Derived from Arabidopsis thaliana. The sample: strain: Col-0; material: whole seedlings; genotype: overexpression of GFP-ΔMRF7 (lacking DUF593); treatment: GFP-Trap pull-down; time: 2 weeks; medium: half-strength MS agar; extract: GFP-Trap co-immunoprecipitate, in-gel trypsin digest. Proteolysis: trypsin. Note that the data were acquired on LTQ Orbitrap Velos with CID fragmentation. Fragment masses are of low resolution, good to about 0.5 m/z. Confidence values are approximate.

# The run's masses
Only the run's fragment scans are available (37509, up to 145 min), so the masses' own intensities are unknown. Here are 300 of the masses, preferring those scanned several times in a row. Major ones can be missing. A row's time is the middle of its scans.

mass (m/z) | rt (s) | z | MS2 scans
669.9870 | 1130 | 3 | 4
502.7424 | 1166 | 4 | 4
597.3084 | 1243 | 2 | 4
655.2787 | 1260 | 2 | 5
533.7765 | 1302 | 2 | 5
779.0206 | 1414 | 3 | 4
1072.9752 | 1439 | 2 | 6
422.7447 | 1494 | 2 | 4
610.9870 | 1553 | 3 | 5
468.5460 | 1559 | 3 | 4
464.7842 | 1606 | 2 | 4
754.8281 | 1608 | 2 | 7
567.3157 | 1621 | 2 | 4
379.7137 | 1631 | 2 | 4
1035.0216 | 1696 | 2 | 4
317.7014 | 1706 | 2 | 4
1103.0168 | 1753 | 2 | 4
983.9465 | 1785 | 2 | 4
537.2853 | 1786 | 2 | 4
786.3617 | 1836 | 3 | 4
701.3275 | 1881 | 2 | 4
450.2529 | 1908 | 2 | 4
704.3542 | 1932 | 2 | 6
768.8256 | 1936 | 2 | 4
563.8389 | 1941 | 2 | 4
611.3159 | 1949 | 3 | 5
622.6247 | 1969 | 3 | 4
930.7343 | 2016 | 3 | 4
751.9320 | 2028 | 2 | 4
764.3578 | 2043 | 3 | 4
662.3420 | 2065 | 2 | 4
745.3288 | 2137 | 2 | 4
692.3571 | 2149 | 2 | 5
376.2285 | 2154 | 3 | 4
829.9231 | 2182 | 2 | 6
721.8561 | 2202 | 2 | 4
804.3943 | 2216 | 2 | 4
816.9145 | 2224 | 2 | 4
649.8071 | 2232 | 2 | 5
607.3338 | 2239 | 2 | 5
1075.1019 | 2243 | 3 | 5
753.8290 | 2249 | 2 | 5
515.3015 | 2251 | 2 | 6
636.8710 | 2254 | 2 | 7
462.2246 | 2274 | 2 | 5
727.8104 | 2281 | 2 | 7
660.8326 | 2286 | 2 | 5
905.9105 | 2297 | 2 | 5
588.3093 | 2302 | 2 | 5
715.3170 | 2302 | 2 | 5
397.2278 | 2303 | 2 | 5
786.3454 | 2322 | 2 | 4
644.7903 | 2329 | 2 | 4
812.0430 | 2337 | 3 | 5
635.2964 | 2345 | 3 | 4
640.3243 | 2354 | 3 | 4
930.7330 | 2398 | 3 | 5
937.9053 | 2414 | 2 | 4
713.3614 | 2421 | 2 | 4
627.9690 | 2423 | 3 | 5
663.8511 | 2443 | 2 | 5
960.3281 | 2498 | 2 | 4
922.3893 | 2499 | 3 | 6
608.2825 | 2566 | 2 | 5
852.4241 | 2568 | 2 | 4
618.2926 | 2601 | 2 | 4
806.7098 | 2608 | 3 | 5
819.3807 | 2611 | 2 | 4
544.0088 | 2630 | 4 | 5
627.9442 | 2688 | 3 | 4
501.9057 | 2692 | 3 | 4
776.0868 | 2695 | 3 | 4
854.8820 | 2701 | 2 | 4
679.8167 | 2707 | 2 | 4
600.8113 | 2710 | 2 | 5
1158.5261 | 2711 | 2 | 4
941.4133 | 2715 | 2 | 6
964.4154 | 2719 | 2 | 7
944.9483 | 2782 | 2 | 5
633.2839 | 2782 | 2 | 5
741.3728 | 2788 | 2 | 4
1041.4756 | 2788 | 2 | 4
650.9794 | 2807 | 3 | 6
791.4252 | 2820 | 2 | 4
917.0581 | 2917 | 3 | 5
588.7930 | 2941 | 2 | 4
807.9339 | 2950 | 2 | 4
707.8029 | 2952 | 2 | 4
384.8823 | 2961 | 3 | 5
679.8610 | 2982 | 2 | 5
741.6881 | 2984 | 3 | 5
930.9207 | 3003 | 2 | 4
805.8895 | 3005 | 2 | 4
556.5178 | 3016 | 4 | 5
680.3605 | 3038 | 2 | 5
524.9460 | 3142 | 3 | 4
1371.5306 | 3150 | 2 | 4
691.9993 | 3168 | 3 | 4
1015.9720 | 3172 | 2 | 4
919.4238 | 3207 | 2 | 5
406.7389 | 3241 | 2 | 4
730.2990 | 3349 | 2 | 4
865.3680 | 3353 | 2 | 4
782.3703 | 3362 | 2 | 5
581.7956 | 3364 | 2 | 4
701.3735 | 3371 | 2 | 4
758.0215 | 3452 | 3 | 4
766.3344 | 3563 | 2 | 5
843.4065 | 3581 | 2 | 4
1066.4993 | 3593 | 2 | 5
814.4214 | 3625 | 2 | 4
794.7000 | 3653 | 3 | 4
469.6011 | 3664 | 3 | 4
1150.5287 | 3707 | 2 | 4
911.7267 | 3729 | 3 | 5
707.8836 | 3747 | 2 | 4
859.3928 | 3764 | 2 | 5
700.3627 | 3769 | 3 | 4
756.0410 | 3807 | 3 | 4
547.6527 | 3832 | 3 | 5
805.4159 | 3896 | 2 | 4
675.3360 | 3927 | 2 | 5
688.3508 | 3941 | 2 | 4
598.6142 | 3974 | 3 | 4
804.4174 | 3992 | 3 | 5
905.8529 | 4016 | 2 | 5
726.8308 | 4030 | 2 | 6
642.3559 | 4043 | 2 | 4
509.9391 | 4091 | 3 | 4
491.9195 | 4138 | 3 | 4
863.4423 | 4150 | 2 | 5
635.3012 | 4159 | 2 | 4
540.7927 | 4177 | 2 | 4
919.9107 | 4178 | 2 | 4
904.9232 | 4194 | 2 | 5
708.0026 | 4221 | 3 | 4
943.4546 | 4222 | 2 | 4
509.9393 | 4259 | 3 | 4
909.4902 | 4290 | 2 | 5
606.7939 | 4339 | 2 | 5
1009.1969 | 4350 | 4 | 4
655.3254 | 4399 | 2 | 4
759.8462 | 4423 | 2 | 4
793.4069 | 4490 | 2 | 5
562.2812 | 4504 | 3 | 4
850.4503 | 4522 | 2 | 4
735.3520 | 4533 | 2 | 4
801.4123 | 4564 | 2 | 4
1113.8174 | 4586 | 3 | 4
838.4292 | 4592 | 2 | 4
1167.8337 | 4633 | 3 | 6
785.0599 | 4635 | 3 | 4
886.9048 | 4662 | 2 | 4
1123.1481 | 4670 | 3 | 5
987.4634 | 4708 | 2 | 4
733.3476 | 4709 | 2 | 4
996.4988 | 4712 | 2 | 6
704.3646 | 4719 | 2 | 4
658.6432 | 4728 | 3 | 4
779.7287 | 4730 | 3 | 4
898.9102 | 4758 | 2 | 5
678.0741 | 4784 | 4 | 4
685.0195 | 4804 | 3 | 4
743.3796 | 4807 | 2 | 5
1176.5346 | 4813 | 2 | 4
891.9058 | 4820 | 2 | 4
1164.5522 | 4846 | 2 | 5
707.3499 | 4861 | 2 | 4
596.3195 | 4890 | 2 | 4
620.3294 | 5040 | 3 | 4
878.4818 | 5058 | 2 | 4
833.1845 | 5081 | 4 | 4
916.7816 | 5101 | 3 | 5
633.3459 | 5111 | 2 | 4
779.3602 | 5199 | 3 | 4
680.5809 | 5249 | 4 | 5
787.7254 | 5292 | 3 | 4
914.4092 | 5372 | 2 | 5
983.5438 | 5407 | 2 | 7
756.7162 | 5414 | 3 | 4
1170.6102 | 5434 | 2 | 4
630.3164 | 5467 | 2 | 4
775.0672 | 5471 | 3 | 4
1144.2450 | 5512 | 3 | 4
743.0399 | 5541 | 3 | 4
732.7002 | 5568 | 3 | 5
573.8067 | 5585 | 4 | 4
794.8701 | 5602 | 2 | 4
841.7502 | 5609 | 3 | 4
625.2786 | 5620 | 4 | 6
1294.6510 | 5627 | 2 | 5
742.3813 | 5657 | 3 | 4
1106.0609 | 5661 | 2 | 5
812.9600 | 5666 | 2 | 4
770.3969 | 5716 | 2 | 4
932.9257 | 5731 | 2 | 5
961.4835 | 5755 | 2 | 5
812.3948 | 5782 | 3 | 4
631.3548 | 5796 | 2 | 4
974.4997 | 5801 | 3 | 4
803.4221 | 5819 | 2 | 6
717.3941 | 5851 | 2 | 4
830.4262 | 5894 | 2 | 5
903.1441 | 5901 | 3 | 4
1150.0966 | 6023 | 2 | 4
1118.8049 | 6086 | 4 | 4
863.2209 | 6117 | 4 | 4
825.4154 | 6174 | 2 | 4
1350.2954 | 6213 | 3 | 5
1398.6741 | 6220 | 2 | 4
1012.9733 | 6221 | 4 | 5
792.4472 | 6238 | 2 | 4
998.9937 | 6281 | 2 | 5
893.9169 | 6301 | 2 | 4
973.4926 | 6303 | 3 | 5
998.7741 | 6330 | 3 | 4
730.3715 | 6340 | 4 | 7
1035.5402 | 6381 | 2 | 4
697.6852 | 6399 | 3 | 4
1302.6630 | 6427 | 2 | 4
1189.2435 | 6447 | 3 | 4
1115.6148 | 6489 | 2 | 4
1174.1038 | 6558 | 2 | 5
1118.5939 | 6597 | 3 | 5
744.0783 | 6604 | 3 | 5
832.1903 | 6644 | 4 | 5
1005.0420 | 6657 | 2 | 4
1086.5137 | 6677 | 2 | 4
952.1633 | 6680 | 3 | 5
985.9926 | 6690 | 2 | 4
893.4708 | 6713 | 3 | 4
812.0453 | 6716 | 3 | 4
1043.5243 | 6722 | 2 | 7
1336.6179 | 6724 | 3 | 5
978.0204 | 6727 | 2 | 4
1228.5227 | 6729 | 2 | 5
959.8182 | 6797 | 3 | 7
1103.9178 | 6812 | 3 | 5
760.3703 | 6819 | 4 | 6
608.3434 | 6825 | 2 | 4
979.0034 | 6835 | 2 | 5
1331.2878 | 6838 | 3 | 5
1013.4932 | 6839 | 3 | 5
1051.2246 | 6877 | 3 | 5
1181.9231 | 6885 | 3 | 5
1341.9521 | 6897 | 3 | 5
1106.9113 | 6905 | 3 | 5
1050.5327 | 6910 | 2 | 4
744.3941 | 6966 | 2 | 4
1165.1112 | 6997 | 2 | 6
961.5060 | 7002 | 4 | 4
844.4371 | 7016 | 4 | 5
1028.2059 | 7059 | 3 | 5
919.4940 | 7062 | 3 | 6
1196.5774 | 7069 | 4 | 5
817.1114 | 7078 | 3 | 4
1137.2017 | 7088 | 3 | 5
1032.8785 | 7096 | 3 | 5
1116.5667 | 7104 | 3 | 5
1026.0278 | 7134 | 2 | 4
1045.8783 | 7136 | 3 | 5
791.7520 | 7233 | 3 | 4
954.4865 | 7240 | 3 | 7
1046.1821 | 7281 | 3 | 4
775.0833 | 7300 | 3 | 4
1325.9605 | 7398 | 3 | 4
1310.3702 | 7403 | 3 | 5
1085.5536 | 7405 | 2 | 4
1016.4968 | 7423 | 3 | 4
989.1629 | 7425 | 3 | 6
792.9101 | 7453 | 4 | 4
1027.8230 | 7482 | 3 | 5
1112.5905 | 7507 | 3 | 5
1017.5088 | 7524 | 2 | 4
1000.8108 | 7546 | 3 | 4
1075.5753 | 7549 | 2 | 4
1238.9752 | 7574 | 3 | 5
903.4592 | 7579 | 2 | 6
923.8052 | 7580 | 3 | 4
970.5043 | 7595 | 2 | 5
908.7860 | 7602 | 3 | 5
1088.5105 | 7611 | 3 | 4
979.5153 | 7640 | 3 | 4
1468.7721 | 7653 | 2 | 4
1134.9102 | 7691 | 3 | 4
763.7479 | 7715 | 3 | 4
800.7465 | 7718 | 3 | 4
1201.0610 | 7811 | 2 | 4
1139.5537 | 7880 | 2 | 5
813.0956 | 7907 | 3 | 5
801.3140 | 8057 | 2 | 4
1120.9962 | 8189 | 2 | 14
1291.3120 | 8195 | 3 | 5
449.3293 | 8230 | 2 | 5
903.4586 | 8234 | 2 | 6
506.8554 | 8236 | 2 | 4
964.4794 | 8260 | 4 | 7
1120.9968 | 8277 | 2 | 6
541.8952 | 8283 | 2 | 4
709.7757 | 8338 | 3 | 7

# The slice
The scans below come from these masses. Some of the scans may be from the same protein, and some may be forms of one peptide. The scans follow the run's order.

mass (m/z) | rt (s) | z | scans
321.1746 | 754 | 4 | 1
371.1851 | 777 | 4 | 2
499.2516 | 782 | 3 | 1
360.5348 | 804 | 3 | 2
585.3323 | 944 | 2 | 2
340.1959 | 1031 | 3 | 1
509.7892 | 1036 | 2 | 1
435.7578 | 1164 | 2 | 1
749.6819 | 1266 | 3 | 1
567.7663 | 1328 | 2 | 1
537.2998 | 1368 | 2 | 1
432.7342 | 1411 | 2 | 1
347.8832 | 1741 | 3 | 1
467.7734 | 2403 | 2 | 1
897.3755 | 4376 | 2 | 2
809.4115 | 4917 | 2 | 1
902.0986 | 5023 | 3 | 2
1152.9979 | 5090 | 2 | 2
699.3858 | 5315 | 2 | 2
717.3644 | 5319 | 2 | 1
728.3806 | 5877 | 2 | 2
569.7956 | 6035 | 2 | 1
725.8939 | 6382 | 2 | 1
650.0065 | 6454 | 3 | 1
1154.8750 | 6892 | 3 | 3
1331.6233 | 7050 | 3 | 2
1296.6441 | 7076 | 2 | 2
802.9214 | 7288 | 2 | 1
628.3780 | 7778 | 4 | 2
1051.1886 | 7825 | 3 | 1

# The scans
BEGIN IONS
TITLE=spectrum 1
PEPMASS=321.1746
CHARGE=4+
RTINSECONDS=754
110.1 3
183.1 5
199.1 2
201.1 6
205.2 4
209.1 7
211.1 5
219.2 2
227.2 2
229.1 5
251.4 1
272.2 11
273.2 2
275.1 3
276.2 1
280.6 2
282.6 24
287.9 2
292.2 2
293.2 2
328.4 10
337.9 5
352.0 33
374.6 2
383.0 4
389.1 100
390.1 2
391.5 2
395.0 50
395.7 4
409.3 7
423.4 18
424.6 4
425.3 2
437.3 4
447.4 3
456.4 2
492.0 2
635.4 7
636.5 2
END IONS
Ion assignments: 272.2: y2; 409.3: y3; 205.2: y3^2; 635.4: y5; 423.4: y7^2; 282.6: y7^3; 492.0: y8^2; 328.4: y8^3; 352.0: y9^3; 395.0: y10^3; 229.1: b2; 389.1: y10-18^3; 211.1: b2-18; 201.1: a2; 110.1: immonium H; 636.5: y5 isotope
Leading candidate: VEAHPIPEHPR
Match probability: 99%

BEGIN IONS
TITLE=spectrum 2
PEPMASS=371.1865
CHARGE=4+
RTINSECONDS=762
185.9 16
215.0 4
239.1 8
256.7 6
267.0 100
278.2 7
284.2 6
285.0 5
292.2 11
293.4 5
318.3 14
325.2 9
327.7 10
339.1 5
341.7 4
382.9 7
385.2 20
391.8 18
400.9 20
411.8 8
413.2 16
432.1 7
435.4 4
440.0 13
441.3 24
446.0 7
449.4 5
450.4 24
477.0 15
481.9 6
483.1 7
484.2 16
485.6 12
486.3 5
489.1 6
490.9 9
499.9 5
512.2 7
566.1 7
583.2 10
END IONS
Ion assignments: 284.2: y2; 385.2: y3; 484.2: y4; 400.9: y8^2; 450.4: y9^2; 485.6: y10^2; 413.2: b3; 512.2: b4; 583.2: b5; 292.2: b5^2; 499.9: b10^2; 411.8: b8-18^2; 490.9: b10-18^2; 441.3: y9-18^2 or y13^3
Leading candidate: C[+57.0215]DHVAVGTGTVTHK
Match probability: 99%

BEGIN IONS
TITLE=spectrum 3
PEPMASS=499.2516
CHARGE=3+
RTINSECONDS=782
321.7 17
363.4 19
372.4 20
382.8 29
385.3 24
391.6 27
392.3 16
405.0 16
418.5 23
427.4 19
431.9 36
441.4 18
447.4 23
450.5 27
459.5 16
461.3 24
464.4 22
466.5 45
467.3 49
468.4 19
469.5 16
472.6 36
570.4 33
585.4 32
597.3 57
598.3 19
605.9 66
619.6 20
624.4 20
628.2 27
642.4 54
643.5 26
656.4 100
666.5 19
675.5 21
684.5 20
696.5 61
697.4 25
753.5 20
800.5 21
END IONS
Relative to scan 2, this peptide measures about 14.02 Da heavier. Recurring here: that scan's y3 and y9^2. Moved by the same mass: scan 2's b5 to 597.3.
Ion assignments: 385.3: y3; 585.4: y5; 642.4: y6; 321.7: y6^2; 372.4: y7^2; 800.5: y8; 450.5: y9^2; 597.3: b5; 696.5: b6; 753.5: b7; 675.5: b13^2; 624.4: y6-18; 447.4: b9-18^2; 666.5: b13-18^2; 441.4: y9-18^2 or y13^3; 598.3: b5 isotope; 643.5: y6 isotope; 697.4: b6 isotope
Leading candidate: C[+71.0371]DHVAVGTGTVTHK
Match probability: 70%
Runners-up: anything else [30%]

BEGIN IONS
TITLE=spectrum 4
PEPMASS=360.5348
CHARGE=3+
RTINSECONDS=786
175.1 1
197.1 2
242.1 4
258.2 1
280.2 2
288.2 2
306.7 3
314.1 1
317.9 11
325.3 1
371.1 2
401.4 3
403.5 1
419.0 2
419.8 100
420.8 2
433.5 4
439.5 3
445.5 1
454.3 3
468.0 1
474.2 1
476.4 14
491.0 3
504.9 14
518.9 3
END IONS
Ion assignments: 419.8: y7^2; 476.4: y8^2; 317.9: y8^3; 504.9: y9^2; 242.1: b3
Leading candidate: AGLPPEDKPR
Match probability: 99%

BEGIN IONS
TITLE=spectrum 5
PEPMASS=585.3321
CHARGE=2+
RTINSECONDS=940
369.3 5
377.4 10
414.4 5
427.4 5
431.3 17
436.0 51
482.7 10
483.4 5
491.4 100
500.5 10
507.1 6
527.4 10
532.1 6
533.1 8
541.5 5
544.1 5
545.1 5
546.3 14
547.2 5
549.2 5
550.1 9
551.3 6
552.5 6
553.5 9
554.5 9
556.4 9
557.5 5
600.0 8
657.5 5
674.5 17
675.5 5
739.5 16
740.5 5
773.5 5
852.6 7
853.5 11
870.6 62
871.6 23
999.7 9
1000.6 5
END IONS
Ion assignments: 431.3: y4; 546.3: y5; 674.5: y6; 773.5: y7; 870.6: y8; 436.0: y8^2; 999.7: y9; 500.5: y9^2; 550.1: y10^2; 739.5: b7; 414.4: y4-17; 853.5: y8-17; 491.4: y9-18^2; 369.3: a4; 547.2: y5 isotope; 675.5: y6 isotope; 740.5: b7 isotope; 871.6: y8 isotope; 1000.6: y9 isotope
Leading candidate: AVEPVKDINGK
Match probability: 99%

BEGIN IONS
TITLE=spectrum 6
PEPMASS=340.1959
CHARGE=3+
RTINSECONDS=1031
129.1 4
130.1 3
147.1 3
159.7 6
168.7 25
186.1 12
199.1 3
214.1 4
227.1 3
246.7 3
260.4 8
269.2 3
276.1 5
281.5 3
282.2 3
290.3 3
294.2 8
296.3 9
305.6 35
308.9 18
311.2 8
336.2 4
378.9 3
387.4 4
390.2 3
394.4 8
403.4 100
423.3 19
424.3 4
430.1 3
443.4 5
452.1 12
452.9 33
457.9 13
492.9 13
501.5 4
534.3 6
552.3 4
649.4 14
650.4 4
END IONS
Ion assignments: 147.1: y1; 260.4: y2; 423.3: y3; 552.3: y4; 649.4: y5; 403.4: y6^2; 452.9: y7^2; 214.1: b2; 129.1: y1-18; 534.3: y4-18; 394.4: y6-18^2; 186.1: a2; 424.3: y3 isotope; 650.4: y5 isotope
Leading candidate: NVRPEYLK
Match probability: 99%

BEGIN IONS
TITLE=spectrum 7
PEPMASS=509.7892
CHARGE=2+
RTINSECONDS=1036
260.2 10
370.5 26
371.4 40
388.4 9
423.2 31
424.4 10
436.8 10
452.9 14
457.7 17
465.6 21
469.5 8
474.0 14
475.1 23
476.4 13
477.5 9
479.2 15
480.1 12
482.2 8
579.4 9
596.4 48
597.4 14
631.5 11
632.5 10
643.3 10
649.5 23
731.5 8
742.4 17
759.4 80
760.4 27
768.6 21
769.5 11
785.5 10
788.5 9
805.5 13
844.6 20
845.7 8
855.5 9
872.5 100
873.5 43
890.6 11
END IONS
Same neutral mass as scan 6, at another charge and at about the same time. Shared peaks include that scan's y2, y3, y5 and y7^2.
Ion assignments: 260.2: y2; 423.2: y3; 649.5: y5; 805.5: y6; 452.9: y7^2; 596.4: b5; 759.4: b6; 872.5: b7; 788.5: y6-17; 579.4: b5-17; 742.4: b6-17; 855.5: b7-17; 424.4: y3 isotope; 597.4: b5 isotope; 760.4: b6 isotope; 873.5: b7 isotope
Leading candidate: NVRPEYLK
Match probability: 99%

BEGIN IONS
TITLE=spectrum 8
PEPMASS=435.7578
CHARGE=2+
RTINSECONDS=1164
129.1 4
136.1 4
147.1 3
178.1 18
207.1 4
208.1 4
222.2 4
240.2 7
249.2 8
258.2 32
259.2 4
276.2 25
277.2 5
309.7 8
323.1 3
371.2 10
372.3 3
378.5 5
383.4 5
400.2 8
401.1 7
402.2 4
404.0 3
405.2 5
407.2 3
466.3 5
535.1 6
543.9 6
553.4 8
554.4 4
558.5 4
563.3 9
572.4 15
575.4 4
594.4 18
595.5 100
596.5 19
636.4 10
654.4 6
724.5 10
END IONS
Ion assignments: 147.1: y1; 276.2: y2; 383.4: b3; 595.5: b5; 724.5: b6; 129.1: y1-18; 258.2: y2-18; 596.5: b5 isotope
Leading candidate: IRIPDEK
Match probability: 45%
Runners-up: anything else [55%]

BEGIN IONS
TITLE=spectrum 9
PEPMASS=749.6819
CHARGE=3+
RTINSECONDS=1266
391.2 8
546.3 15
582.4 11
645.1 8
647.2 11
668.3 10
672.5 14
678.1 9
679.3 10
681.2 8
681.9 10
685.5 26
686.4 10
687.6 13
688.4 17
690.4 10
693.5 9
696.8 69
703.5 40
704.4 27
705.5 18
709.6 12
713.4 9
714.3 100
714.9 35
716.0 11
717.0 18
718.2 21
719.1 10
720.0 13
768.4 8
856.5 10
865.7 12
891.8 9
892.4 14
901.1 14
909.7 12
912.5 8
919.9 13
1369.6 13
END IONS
Ion assignments: 546.3: y5; 647.2: y6; 892.4: y9; 668.3: y14^2; 696.8: y15^2; 768.4: b7; 912.5: b9; 901.1: y19-18^2; 582.4: b12-18^2
Leading candidate: QSVNPNQSGPTASSSTGTGEGQR
Match probability: 90%

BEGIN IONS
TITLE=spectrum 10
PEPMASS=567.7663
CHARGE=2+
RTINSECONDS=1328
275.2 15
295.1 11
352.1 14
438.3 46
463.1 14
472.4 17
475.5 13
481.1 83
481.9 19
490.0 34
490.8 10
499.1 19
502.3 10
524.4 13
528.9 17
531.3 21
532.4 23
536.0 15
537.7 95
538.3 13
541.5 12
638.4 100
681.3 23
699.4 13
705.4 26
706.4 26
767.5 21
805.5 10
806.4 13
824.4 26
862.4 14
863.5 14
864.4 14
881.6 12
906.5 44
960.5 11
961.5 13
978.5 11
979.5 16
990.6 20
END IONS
Ion assignments: 531.3: y4; 705.4: y5; 806.4: y6; 978.5: y8; 490.0: y8^2; 960.5: b9; 961.5: y8-17
Leading candidate: GVDGTC[+71.0371]DQIR
Match probability: 90%

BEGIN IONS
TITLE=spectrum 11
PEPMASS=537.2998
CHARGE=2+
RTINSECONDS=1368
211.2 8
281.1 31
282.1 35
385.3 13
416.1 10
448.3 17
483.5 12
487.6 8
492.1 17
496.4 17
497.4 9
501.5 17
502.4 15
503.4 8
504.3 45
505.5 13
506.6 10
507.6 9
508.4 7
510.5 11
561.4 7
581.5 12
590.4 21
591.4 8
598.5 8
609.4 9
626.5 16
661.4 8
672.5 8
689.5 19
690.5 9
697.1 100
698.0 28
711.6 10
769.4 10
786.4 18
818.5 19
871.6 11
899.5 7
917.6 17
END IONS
Ion assignments: 448.3: y3; 561.4: y4; 281.1: y4^2; 689.5: y5; 818.5: y6; 917.6: y7; 385.3: b3; 626.5: b5; 786.4: b6; 609.4: b5-17; 769.4: b6-17; 598.5: a5; 871.6: a7; 690.5: y5 isotope
Leading candidate: RVEQLC[+57.0215]IR
Match probability: 99%

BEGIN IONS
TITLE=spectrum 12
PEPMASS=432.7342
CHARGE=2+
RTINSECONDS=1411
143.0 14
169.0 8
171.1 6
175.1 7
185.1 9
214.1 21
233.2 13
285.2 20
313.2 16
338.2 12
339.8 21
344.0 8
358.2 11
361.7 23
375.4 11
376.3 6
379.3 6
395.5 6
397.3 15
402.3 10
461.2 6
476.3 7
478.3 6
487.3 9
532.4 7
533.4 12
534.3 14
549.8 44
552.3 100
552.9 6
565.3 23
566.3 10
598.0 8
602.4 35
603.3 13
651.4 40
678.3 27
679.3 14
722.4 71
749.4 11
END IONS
Ion assignments: 175.1: y1; 338.2: y2; 552.3: y4; 651.4: y5; 722.4: y6; 361.7: y6^2; 397.3: y7^2; 143.0: b2; 214.1: b3; 313.2: b4; 285.2: a4
Leading candidate: AAAVDVYR
Match probability: 99%

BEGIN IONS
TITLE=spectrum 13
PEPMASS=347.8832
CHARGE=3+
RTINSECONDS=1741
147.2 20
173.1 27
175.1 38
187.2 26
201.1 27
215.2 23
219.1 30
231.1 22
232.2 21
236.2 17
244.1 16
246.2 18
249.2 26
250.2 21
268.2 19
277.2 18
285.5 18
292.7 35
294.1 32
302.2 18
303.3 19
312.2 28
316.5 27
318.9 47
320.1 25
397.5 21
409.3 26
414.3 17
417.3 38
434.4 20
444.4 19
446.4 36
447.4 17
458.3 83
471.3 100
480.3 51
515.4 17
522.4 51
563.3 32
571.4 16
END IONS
Ion assignments: 147.2: y1; 414.3: y4; 471.3: y5; 236.2: y5^2; 292.7: y6^2; 173.1: b3^2; 458.3: b4; 571.4: b5; 244.1: y2 or b2
Leading candidate: KDTIIGAVPK
Match probability: 98%

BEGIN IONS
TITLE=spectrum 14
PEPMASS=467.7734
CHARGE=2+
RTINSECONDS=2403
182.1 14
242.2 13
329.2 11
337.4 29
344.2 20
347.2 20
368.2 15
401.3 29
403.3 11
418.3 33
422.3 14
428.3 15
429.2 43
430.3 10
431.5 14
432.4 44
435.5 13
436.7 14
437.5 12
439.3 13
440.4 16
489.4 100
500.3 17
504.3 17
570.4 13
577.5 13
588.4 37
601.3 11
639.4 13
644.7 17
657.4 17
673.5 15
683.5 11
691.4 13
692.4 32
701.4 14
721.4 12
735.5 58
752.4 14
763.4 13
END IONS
Ion assignments: 418.3: y4; 489.4: y5; 588.4: y6; 735.5: y7; 368.2: y7^2; 242.2: y2-18; 182.1: b2-18; 428.3: b4-18; 429.2: b4-17; 500.3: b5-17; 657.4: b7-18; 329.2: b3-18 or y3-18; 347.2: b3 or y3; 570.4: y6-18 or b6-18; 430.3: b4-17 isotope
Leading candidate: QAFVAASIK
Match probability: 99%

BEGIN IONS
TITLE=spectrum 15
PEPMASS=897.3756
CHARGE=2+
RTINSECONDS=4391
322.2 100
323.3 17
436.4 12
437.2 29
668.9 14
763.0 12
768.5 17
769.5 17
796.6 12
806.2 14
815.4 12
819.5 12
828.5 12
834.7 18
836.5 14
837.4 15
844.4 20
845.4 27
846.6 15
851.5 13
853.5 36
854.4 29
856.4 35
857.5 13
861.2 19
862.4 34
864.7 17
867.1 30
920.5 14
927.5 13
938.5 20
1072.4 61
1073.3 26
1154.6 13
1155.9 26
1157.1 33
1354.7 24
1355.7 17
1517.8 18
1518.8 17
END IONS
Ion assignments: 769.5: y6; 856.4: y7; 927.5: y8; 322.2: b3; 938.5: b11; 1154.6: b13; 1354.7: b15; 1517.8: b16; 920.5: b11-18; 857.5: y7 isotope; 1355.7: b15 isotope; 1518.8: b16 isotope
Leading candidate: YTGGASGDSAASESLYEE
Match probability: 90%

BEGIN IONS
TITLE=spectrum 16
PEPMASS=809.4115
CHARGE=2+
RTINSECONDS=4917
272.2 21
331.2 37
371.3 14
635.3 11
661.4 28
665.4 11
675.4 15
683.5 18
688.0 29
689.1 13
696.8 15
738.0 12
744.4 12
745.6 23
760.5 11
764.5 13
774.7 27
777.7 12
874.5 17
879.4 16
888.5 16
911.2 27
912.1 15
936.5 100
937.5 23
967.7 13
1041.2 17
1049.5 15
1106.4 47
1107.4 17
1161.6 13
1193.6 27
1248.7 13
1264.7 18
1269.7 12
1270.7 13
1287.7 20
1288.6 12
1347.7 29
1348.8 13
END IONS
Ion assignments: 331.2: y3; 661.4: y6; 760.5: y7; 874.5: y8; 1161.6: y10; 745.6: y14^2; 744.4: b8; 1287.7: b13; 1269.7: b13-18; 1270.7: b13-17; 1288.6: b13 isotope
Leading candidate: GALGGTC[+71.0371]LNVGC[+57.0215]IPSK
Match probability: 40%
Runners-up: anything else [60%]

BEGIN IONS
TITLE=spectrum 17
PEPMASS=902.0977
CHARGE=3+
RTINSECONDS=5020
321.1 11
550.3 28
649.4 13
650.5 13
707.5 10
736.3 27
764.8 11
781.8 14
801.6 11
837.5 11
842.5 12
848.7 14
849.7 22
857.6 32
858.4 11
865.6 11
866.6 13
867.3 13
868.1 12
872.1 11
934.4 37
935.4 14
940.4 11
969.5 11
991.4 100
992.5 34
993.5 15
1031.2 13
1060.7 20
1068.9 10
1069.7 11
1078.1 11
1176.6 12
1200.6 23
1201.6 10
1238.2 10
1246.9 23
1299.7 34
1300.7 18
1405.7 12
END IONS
Ion assignments: 321.1: y2; 550.3: y4; 649.4: y5; 736.3: y6; 837.5: y7; 934.4: y8; 991.4: y9; 1176.6: y11; 1405.7: y13; 1246.9: y23^2; 940.4: b9; 1200.6: b11; 1299.7: b12; 707.5: b13^2; 764.8: b14^2; 857.6: b16^2; 1078.1: b21^2; 848.7: b16-18^2; 935.4: y8 isotope; 992.5: y9 isotope; 1201.6: b11 isotope; 1300.7: b12 isotope
Leading candidate: IVGVEHFTGPYVNDGQGPTSVNDC[+71.0371]K
Match probability: 75%
Runners-up: anything else [25%]

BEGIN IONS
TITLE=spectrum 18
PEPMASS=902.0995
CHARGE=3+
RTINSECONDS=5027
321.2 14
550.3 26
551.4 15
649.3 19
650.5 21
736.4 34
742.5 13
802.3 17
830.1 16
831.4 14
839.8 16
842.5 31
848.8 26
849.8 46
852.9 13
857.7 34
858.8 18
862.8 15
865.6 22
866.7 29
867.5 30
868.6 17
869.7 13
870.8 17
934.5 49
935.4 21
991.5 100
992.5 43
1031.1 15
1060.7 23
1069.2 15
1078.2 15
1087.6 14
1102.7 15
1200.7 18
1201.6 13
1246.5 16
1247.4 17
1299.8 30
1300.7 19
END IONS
Ion assignments: 321.2: y2; 550.3: y4; 649.3: y5; 736.4: y6; 934.5: y8; 991.5: y9; 1246.5: y23^2; 831.4: y23^3; 1200.7: b11; 1299.8: b12; 650.5: b12^2; 857.7: b16^2; 1078.2: b21^2; 865.6: b8-18; 1069.2: b21-18^2; 935.4: y8 isotope; 992.5: y9 isotope; 1201.6: b11 isotope; 1300.7: b12 isotope
Leading candidate: IVGVEHFTGPYVNDGQGPTSVNDC[+71.0371]K
Match probability: 40%
Runners-up: anything else [60%]

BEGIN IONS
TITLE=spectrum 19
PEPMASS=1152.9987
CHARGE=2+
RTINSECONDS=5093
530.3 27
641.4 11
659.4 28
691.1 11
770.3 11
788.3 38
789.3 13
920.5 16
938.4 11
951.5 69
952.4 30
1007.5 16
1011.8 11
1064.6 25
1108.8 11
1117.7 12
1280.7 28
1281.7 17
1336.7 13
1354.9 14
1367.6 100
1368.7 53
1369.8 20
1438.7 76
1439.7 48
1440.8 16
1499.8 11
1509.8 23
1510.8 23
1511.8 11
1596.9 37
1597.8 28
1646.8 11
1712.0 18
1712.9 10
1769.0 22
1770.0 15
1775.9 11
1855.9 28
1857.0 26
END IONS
Against scan 15, the neutral mass is about 511.25 Da heavier. Recurring here: scan 15's b11 and b15. Moved by the same mass: that scan's y6 to 1280.7 (y10 here), y7 to 1367.6 (y11 here), y8 to 1438.7 (y12 here).
Ion assignments: 530.3: y4; 659.4: y5; 788.3: y6; 951.5: y7; 1064.6: y8; 1280.7: y10; 1367.6: y11; 1438.7: y12; 1509.8: y13; 1596.9: y14; 1712.0: y15; 1769.0: y16; 1855.9: y17; 938.4: b11; 1354.9: b15; 1646.8: b17; 1775.9: b18; 641.4: y5-18; 770.3: y6-18; 920.5: b11-18; 1007.5: b12-18; 1336.7: b15-18; 1499.8: b16-18; 789.3: y6 isotope; 952.4: y7 isotope; 1281.7: y10 isotope; 1368.7: y11 isotope; 1439.7: y12 isotope; 1510.8: y13 isotope; 1597.8: y14 isotope; 1712.9: y15 isotope; 1770.0: y16 isotope; 1857.0: y17 isotope
Leading candidate: YTGGASGDSAASESLYEEGYKY
Match probability: 99%

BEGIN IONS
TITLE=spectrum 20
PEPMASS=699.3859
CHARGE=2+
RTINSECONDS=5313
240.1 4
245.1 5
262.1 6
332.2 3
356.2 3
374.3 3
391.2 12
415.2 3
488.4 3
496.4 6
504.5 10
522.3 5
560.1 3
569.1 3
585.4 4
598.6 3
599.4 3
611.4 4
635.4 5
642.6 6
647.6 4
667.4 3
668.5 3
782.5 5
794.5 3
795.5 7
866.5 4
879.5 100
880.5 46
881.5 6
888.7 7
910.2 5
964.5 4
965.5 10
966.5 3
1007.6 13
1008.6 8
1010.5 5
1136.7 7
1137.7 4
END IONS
Ion assignments: nothing assigned
Leading candidate: no reliable match

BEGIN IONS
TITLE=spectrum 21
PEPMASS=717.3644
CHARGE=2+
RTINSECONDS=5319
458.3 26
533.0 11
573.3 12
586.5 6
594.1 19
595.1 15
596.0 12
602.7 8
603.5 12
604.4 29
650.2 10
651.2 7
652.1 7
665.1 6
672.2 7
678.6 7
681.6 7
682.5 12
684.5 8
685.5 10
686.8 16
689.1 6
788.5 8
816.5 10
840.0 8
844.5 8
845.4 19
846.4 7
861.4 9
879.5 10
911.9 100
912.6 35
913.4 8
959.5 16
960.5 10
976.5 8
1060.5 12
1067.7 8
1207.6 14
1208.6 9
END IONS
Ion assignments: 458.3: y3; 573.3: y4; 788.5: y6; 845.4: y7; 959.5: y8; 1060.5: y9; 1207.6: y10; 604.4: y10^2; 861.4: b8; 976.5: b9; 844.5: b8-17; 846.4: y7 isotope; 960.5: y8 isotope; 1208.6: y10 isotope
Leading candidate: IIFTNGSQDPWR
Match probability: 99%

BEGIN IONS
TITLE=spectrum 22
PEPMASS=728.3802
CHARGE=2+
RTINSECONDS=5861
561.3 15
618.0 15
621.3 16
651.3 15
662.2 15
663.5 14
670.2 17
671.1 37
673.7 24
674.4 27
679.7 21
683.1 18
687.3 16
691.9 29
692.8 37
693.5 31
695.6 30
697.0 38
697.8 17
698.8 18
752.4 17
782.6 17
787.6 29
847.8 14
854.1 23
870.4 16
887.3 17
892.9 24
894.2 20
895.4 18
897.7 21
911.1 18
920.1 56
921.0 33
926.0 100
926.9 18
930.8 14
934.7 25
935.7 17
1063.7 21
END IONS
Ion assignments: 561.3: y5; 674.4: y6; 787.6: y7; 934.7: y8; 1063.7: y9; 782.6: b7; 935.7: y8 isotope
Leading candidate: PGTHEFLLLDEGK
Match probability: 99%

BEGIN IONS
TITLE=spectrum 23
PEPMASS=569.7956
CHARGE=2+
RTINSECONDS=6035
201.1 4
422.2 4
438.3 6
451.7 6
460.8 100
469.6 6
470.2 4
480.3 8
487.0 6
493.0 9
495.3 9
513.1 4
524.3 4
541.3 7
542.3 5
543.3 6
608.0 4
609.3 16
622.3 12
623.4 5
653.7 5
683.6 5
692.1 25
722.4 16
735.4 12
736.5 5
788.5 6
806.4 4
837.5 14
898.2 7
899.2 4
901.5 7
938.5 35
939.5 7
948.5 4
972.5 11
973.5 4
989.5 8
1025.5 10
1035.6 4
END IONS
Ion assignments: 480.3: y3; 609.3: y4; 722.4: y5; 837.5: y6; 938.5: y7; 1025.5: y8; 201.1: b2; 460.8: y7-18^2; 939.5: y7 isotope
Leading candidate: LSTDLEWFK
Match probability: 99%

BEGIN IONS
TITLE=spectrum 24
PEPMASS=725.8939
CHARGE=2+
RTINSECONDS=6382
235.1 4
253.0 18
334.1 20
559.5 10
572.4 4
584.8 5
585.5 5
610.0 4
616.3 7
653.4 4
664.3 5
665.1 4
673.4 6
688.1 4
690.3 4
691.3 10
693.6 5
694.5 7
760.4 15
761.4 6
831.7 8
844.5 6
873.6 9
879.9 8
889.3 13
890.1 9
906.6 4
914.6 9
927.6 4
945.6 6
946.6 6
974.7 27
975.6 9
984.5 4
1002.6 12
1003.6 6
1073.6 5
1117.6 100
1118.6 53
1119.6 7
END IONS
Ion assignments: 760.4: y7; 873.6: y8; 1117.6: y10; 559.5: y10^2; 334.1: b2; 691.3: b5; 1002.6: y9-18; 761.4: y7 isotope; 1118.6: y10 isotope
Leading candidate: WM[+15.9949]PFISSVQVLK
Match probability: 90%

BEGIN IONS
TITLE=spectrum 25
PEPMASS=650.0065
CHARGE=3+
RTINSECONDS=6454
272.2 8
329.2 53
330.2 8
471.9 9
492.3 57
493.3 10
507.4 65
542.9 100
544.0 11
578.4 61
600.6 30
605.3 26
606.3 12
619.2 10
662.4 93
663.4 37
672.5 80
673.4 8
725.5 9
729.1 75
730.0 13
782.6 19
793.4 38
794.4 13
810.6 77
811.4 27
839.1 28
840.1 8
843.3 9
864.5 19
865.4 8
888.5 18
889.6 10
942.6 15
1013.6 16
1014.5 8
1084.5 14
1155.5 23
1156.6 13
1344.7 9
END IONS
Ion assignments: 329.2: y3; 492.3: y4; 605.3: y5; 662.4: y6; 793.4: y7; 864.5: y8; 782.6: y16^2; 600.6: b7; 843.3: b9; 942.6: b10; 471.9: b10^2; 1013.6: b11; 507.4: b11^2; 1084.5: b12; 542.9: b12^2; 1155.5: b13; 578.4: b13^2; 672.5: b15^2; 729.1: b16^2; 810.6: b17^2; 839.1: y17^2 or b18^2; 493.3: y4 isotope; 606.3: y5 isotope; 663.4: y6 isotope; 794.4: y7 isotope; 865.4: y8 isotope; 1014.5: b11 isotope; 1156.6: b13 isotope
Leading candidate: LTGITGGDQVAAAMGIYGPR
Match probability: 99%

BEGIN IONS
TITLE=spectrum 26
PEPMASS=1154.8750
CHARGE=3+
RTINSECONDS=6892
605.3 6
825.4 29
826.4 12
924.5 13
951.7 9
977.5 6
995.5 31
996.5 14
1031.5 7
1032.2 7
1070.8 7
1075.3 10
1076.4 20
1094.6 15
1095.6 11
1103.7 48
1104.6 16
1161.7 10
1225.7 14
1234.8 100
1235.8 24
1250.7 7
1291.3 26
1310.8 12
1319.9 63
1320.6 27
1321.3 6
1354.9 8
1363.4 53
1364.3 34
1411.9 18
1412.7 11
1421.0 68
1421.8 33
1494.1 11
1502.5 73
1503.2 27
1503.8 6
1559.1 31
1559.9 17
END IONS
Ion assignments: 1094.6: y11; 1250.7: y13; 951.7: y19^2; 1031.5: y20^2; 1075.3: y21^2; 1103.7: y22^2; 1291.3: y25^2; 1363.4: y27^2; 1421.0: y28^2; 1502.5: y29^2; 1559.1: y30^2; 1411.9: y28-18^2; 825.4: y8 or b7; 924.5: y9 or b17^2; 995.5: y10 or b9; 1225.7: b23-18^2 or y24-18^2; 1234.8: y24^2 or b23^2; 1310.8: b25-18^2 or y26-18^2; 1319.9: y26^2 or b25^2; 1095.6: y11 isotope
Leading candidate: AFQLYDSGIFDGSC[+57.0215]GTQLDHGVVAVGYGTENGK
Match probability: 99%

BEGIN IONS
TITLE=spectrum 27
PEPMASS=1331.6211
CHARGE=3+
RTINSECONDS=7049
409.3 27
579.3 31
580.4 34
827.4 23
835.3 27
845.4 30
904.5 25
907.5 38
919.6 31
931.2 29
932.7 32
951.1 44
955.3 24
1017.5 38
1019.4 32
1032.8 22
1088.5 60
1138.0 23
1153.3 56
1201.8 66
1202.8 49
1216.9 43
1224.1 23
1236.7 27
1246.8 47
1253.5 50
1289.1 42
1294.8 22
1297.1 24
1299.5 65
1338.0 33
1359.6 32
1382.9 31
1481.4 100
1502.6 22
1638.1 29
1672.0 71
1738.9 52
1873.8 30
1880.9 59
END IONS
Ion assignments: 409.3: y3; 1738.9: y14; 1153.3: y18^2; 1299.5: y21^2; 1017.5: b9; 1481.4: b13
Leading candidate: DRTGMLPFVFDDSFGFEQYVDYALDVPM[+15.9949]YFAYR picked at isotope +2
Match probability: 35%
Runners-up: anything else [65%]

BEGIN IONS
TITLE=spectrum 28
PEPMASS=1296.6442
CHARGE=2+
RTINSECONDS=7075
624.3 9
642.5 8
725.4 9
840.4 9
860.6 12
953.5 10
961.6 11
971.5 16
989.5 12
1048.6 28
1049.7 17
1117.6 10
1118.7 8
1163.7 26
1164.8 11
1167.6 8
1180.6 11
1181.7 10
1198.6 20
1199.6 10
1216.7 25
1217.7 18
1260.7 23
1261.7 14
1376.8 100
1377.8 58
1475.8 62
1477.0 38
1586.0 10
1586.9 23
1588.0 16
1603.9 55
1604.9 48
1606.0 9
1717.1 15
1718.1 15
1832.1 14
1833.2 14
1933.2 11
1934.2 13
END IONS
Ion assignments: 860.6: y7; 961.6: y8; 1048.6: y9; 1163.7: y10; 1376.8: y12; 1475.8: y13; 1603.9: y14; 1717.1: y15; 1832.1: y16; 1933.2: y17; 989.5: b9; 1117.6: b10; 1216.7: b11; 1260.7: y11-17; 1586.9: y14-17; 642.5: b6-18; 971.5: b9-18; 1198.6: b11-18; 1049.7: y9 isotope; 1118.7: b10 isotope; 1164.8: y10 isotope; 1217.7: b11 isotope; 1261.7: y11-17 isotope; 1377.8: y12 isotope; 1477.0: y13 isotope; 1588.0: y14-17 isotope; 1604.9: y14 isotope; 1718.1: y15 isotope; 1833.2: y16 isotope; 1934.2: y17 isotope
Leading candidate: EAQETTTDIQVVNDSTWDSLVLK
Match probability: 90%

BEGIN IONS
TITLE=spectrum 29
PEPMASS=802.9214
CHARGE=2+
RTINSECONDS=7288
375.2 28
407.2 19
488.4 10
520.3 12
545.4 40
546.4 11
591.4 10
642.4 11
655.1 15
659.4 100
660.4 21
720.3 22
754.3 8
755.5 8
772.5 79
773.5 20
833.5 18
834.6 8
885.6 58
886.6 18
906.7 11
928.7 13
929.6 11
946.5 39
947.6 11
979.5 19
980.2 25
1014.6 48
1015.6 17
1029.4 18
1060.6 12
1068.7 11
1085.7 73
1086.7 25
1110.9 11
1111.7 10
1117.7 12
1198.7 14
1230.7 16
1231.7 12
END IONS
Ion assignments: 375.2: y3; 488.4: y4; 545.4: y5; 659.4: y6; 772.5: y7; 885.6: y8; 1014.6: y9; 1085.7: y10; 1198.7: y11; 407.2: b3; 520.3: b4; 591.4: b5; 720.3: b6; 833.5: b7; 946.5: b8; 1060.6: b9; 1117.7: b10; 1230.7: b11; 642.4: y6-17; 754.3: y7-18; 1068.7: y10-17; 655.1: y12-18^2; 546.4: y5 isotope; 660.4: y6 isotope; 773.5: y7 isotope; 834.6: b7 isotope; 886.6: y8 isotope; 947.6: b8 isotope; 1015.6: y9 isotope; 1086.7: y10 isotope; 1231.7: b11 isotope
Leading candidate: YDQIAELLNGIAER
Match probability: 99%

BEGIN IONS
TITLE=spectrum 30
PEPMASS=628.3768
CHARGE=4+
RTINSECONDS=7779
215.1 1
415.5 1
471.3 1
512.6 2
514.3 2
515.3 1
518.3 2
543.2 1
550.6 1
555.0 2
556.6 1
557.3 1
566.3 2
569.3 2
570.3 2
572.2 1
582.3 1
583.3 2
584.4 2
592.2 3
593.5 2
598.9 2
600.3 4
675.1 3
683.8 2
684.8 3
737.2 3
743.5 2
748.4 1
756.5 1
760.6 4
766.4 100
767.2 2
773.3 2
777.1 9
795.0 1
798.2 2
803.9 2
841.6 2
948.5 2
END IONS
Ion assignments: 683.8: y12^2; 777.1: y13^2; 737.2: y18^3; 766.4: y19^3
Leading candidate: TLSWKDVQWLQTITKLPILVK
Match probability: 99%

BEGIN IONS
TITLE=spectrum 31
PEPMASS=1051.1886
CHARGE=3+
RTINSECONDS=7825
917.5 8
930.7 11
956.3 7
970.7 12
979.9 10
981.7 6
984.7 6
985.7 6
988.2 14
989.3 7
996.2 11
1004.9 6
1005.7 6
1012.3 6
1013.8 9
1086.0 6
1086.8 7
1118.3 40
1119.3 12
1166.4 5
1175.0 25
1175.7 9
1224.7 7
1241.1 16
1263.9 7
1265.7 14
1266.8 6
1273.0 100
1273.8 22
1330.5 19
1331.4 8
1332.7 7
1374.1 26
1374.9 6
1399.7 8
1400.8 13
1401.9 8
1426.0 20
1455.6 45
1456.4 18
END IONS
Ion assignments: 1265.7: y11; 930.7: y16^2; 988.2: y17^2; 1118.3: y19^2; 1273.0: y22^2; 1330.5: y23^2; 1374.1: y24^2; 1455.6: y25^2; 970.7: y25^3; 1013.8: y26^3; 917.5: b8; 1175.0: y20^2 or b21-18^2; 1266.8: y11 isotope
Leading candidate: IEYSDPVLFLDTGIWHPLAPTM[+15.9949]YDDVK
Match probability: 90%

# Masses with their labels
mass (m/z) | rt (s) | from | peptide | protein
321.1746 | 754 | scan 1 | VEAHPIPEHPR | CHLP
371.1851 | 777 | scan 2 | C[+57.0215]DHVAVGTGTVTHK | CHLP
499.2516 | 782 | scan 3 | C[+71.0371]DHVAVGTGTVTHK (uncertain) | CHLP, if the peptide is right
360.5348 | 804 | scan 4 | AGLPPEDKPR | FKBP16-3
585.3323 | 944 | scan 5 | AVEPVKDINGK | KTI5
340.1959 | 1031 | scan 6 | NVRPEYLK | MSD1
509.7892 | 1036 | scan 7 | NVRPEYLK | MSD1
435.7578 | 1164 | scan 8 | IRIPDEK (only a guess) | CHLP, if the peptide is right
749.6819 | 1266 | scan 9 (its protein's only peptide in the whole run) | QSVNPNQSGPTASSSTGTGEGQR | Ubiquinone biosynthesis protein (Q9LMB3) (rests on one peptide)
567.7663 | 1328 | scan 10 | GVDGTC[+71.0371]DQIR | RD21A
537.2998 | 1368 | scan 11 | RVEQLC[+57.0215]IR | CHLH
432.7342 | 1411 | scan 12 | AAAVDVYR | TGG1
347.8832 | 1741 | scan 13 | KDTIIGAVPK | TRXM2
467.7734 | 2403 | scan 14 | QAFVAASIK | PLGG1
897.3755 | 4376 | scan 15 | YTGGASGDSAASESLYEE | FBA5
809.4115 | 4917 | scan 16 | GALGGTC[+71.0371]LNVGC[+57.0215]IPSK (only a guess) | LPD1 (or a close relative), if the peptide is right
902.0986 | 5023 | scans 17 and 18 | IVGVEHFTGPYVNDGQGPTSVNDC[+71.0371]K (uncertain) | At1g78830 (or a close relative), if the peptide is right
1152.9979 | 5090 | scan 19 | YTGGASGDSAASESLYEEGYKY | FBA5
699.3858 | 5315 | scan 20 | unassigned | -
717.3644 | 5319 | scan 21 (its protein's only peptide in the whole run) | IIFTNGSQDPWR | hypothetical protein (A0A7G2F3V5) (rests on one peptide)
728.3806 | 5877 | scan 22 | PGTHEFLLLDEGK | At3g55800
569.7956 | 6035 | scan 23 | LSTDLEWFK | HO1
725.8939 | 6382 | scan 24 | WM[+15.9949]PFISSVQVLK | Polyketide cyclase/dehydrase and lipid transport superfamily protein (Q94K52)
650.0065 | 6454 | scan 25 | LTGITGGDQVAAAMGIYGPR | At3g55800
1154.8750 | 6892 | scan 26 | AFQLYDSGIFDGSC[+57.0215]GTQLDHGVVAVGYGTENGK | RD21A
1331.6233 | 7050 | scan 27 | DRTGMLPFVFDDSFGFEQYVDYALDVPM[+15.9949]YFAYR picked at isotope +2 (only a guess) | GSH1, if the peptide is right
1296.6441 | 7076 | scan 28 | EAQETTTDIQVVNDSTWDSLVLK | TRXM2
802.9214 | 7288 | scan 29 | YDQIAELLNGIAER | GSH1
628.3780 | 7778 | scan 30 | TLSWKDVQWLQTITKLPILVK | (S)-2-hydroxy-acid oxidase (A0A7G2EKV9)
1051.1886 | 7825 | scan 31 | IEYSDPVLFLDTGIWHPLAPTM[+15.9949]YDDVK | CHLH

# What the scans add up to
- Scans 1 and 2: 2 peptides of Geranylgeranyl diphosphate reductase, chloroplastic (CHLP, Q9CA67). These scans cover residues 271-284 and 310-320 of its 467 residues. Scans 3 and 8 may belong here too.
- Scans 10 and 26: 2 peptides of Cysteine proteinase RD21A (RD21A, P43297). These scans cover residues 228-237 and 278-310 of its 462 residues.
- Scans 11 and 31: 2 peptides of Magnesium-chelatase subunit ChlH, chloroplastic (CHLH, Q9FNB0). These scans cover residues 274-300 and 477-484 of its 1381 residues.
- Scans 13 and 28: 2 peptides of Thioredoxin M2, chloroplastic (TRXM2, Q9SEU8). These scans cover residues 74-96 and 165-174 of its 186 residues.
- Scans 15 and 19: 2 peptides of Fructose-bisphosphate aldolase 5, cytosolic (FBA5, O65581). These scans cover residues 337-358 of its 358 residues.
- Scans 22 and 25: 2 peptides of Sedoheptulose-1,7-bisphosphatase, chloroplastic (At3g55800, P46283). These scans cover residues 203-222 and 233-245 of its 393 residues.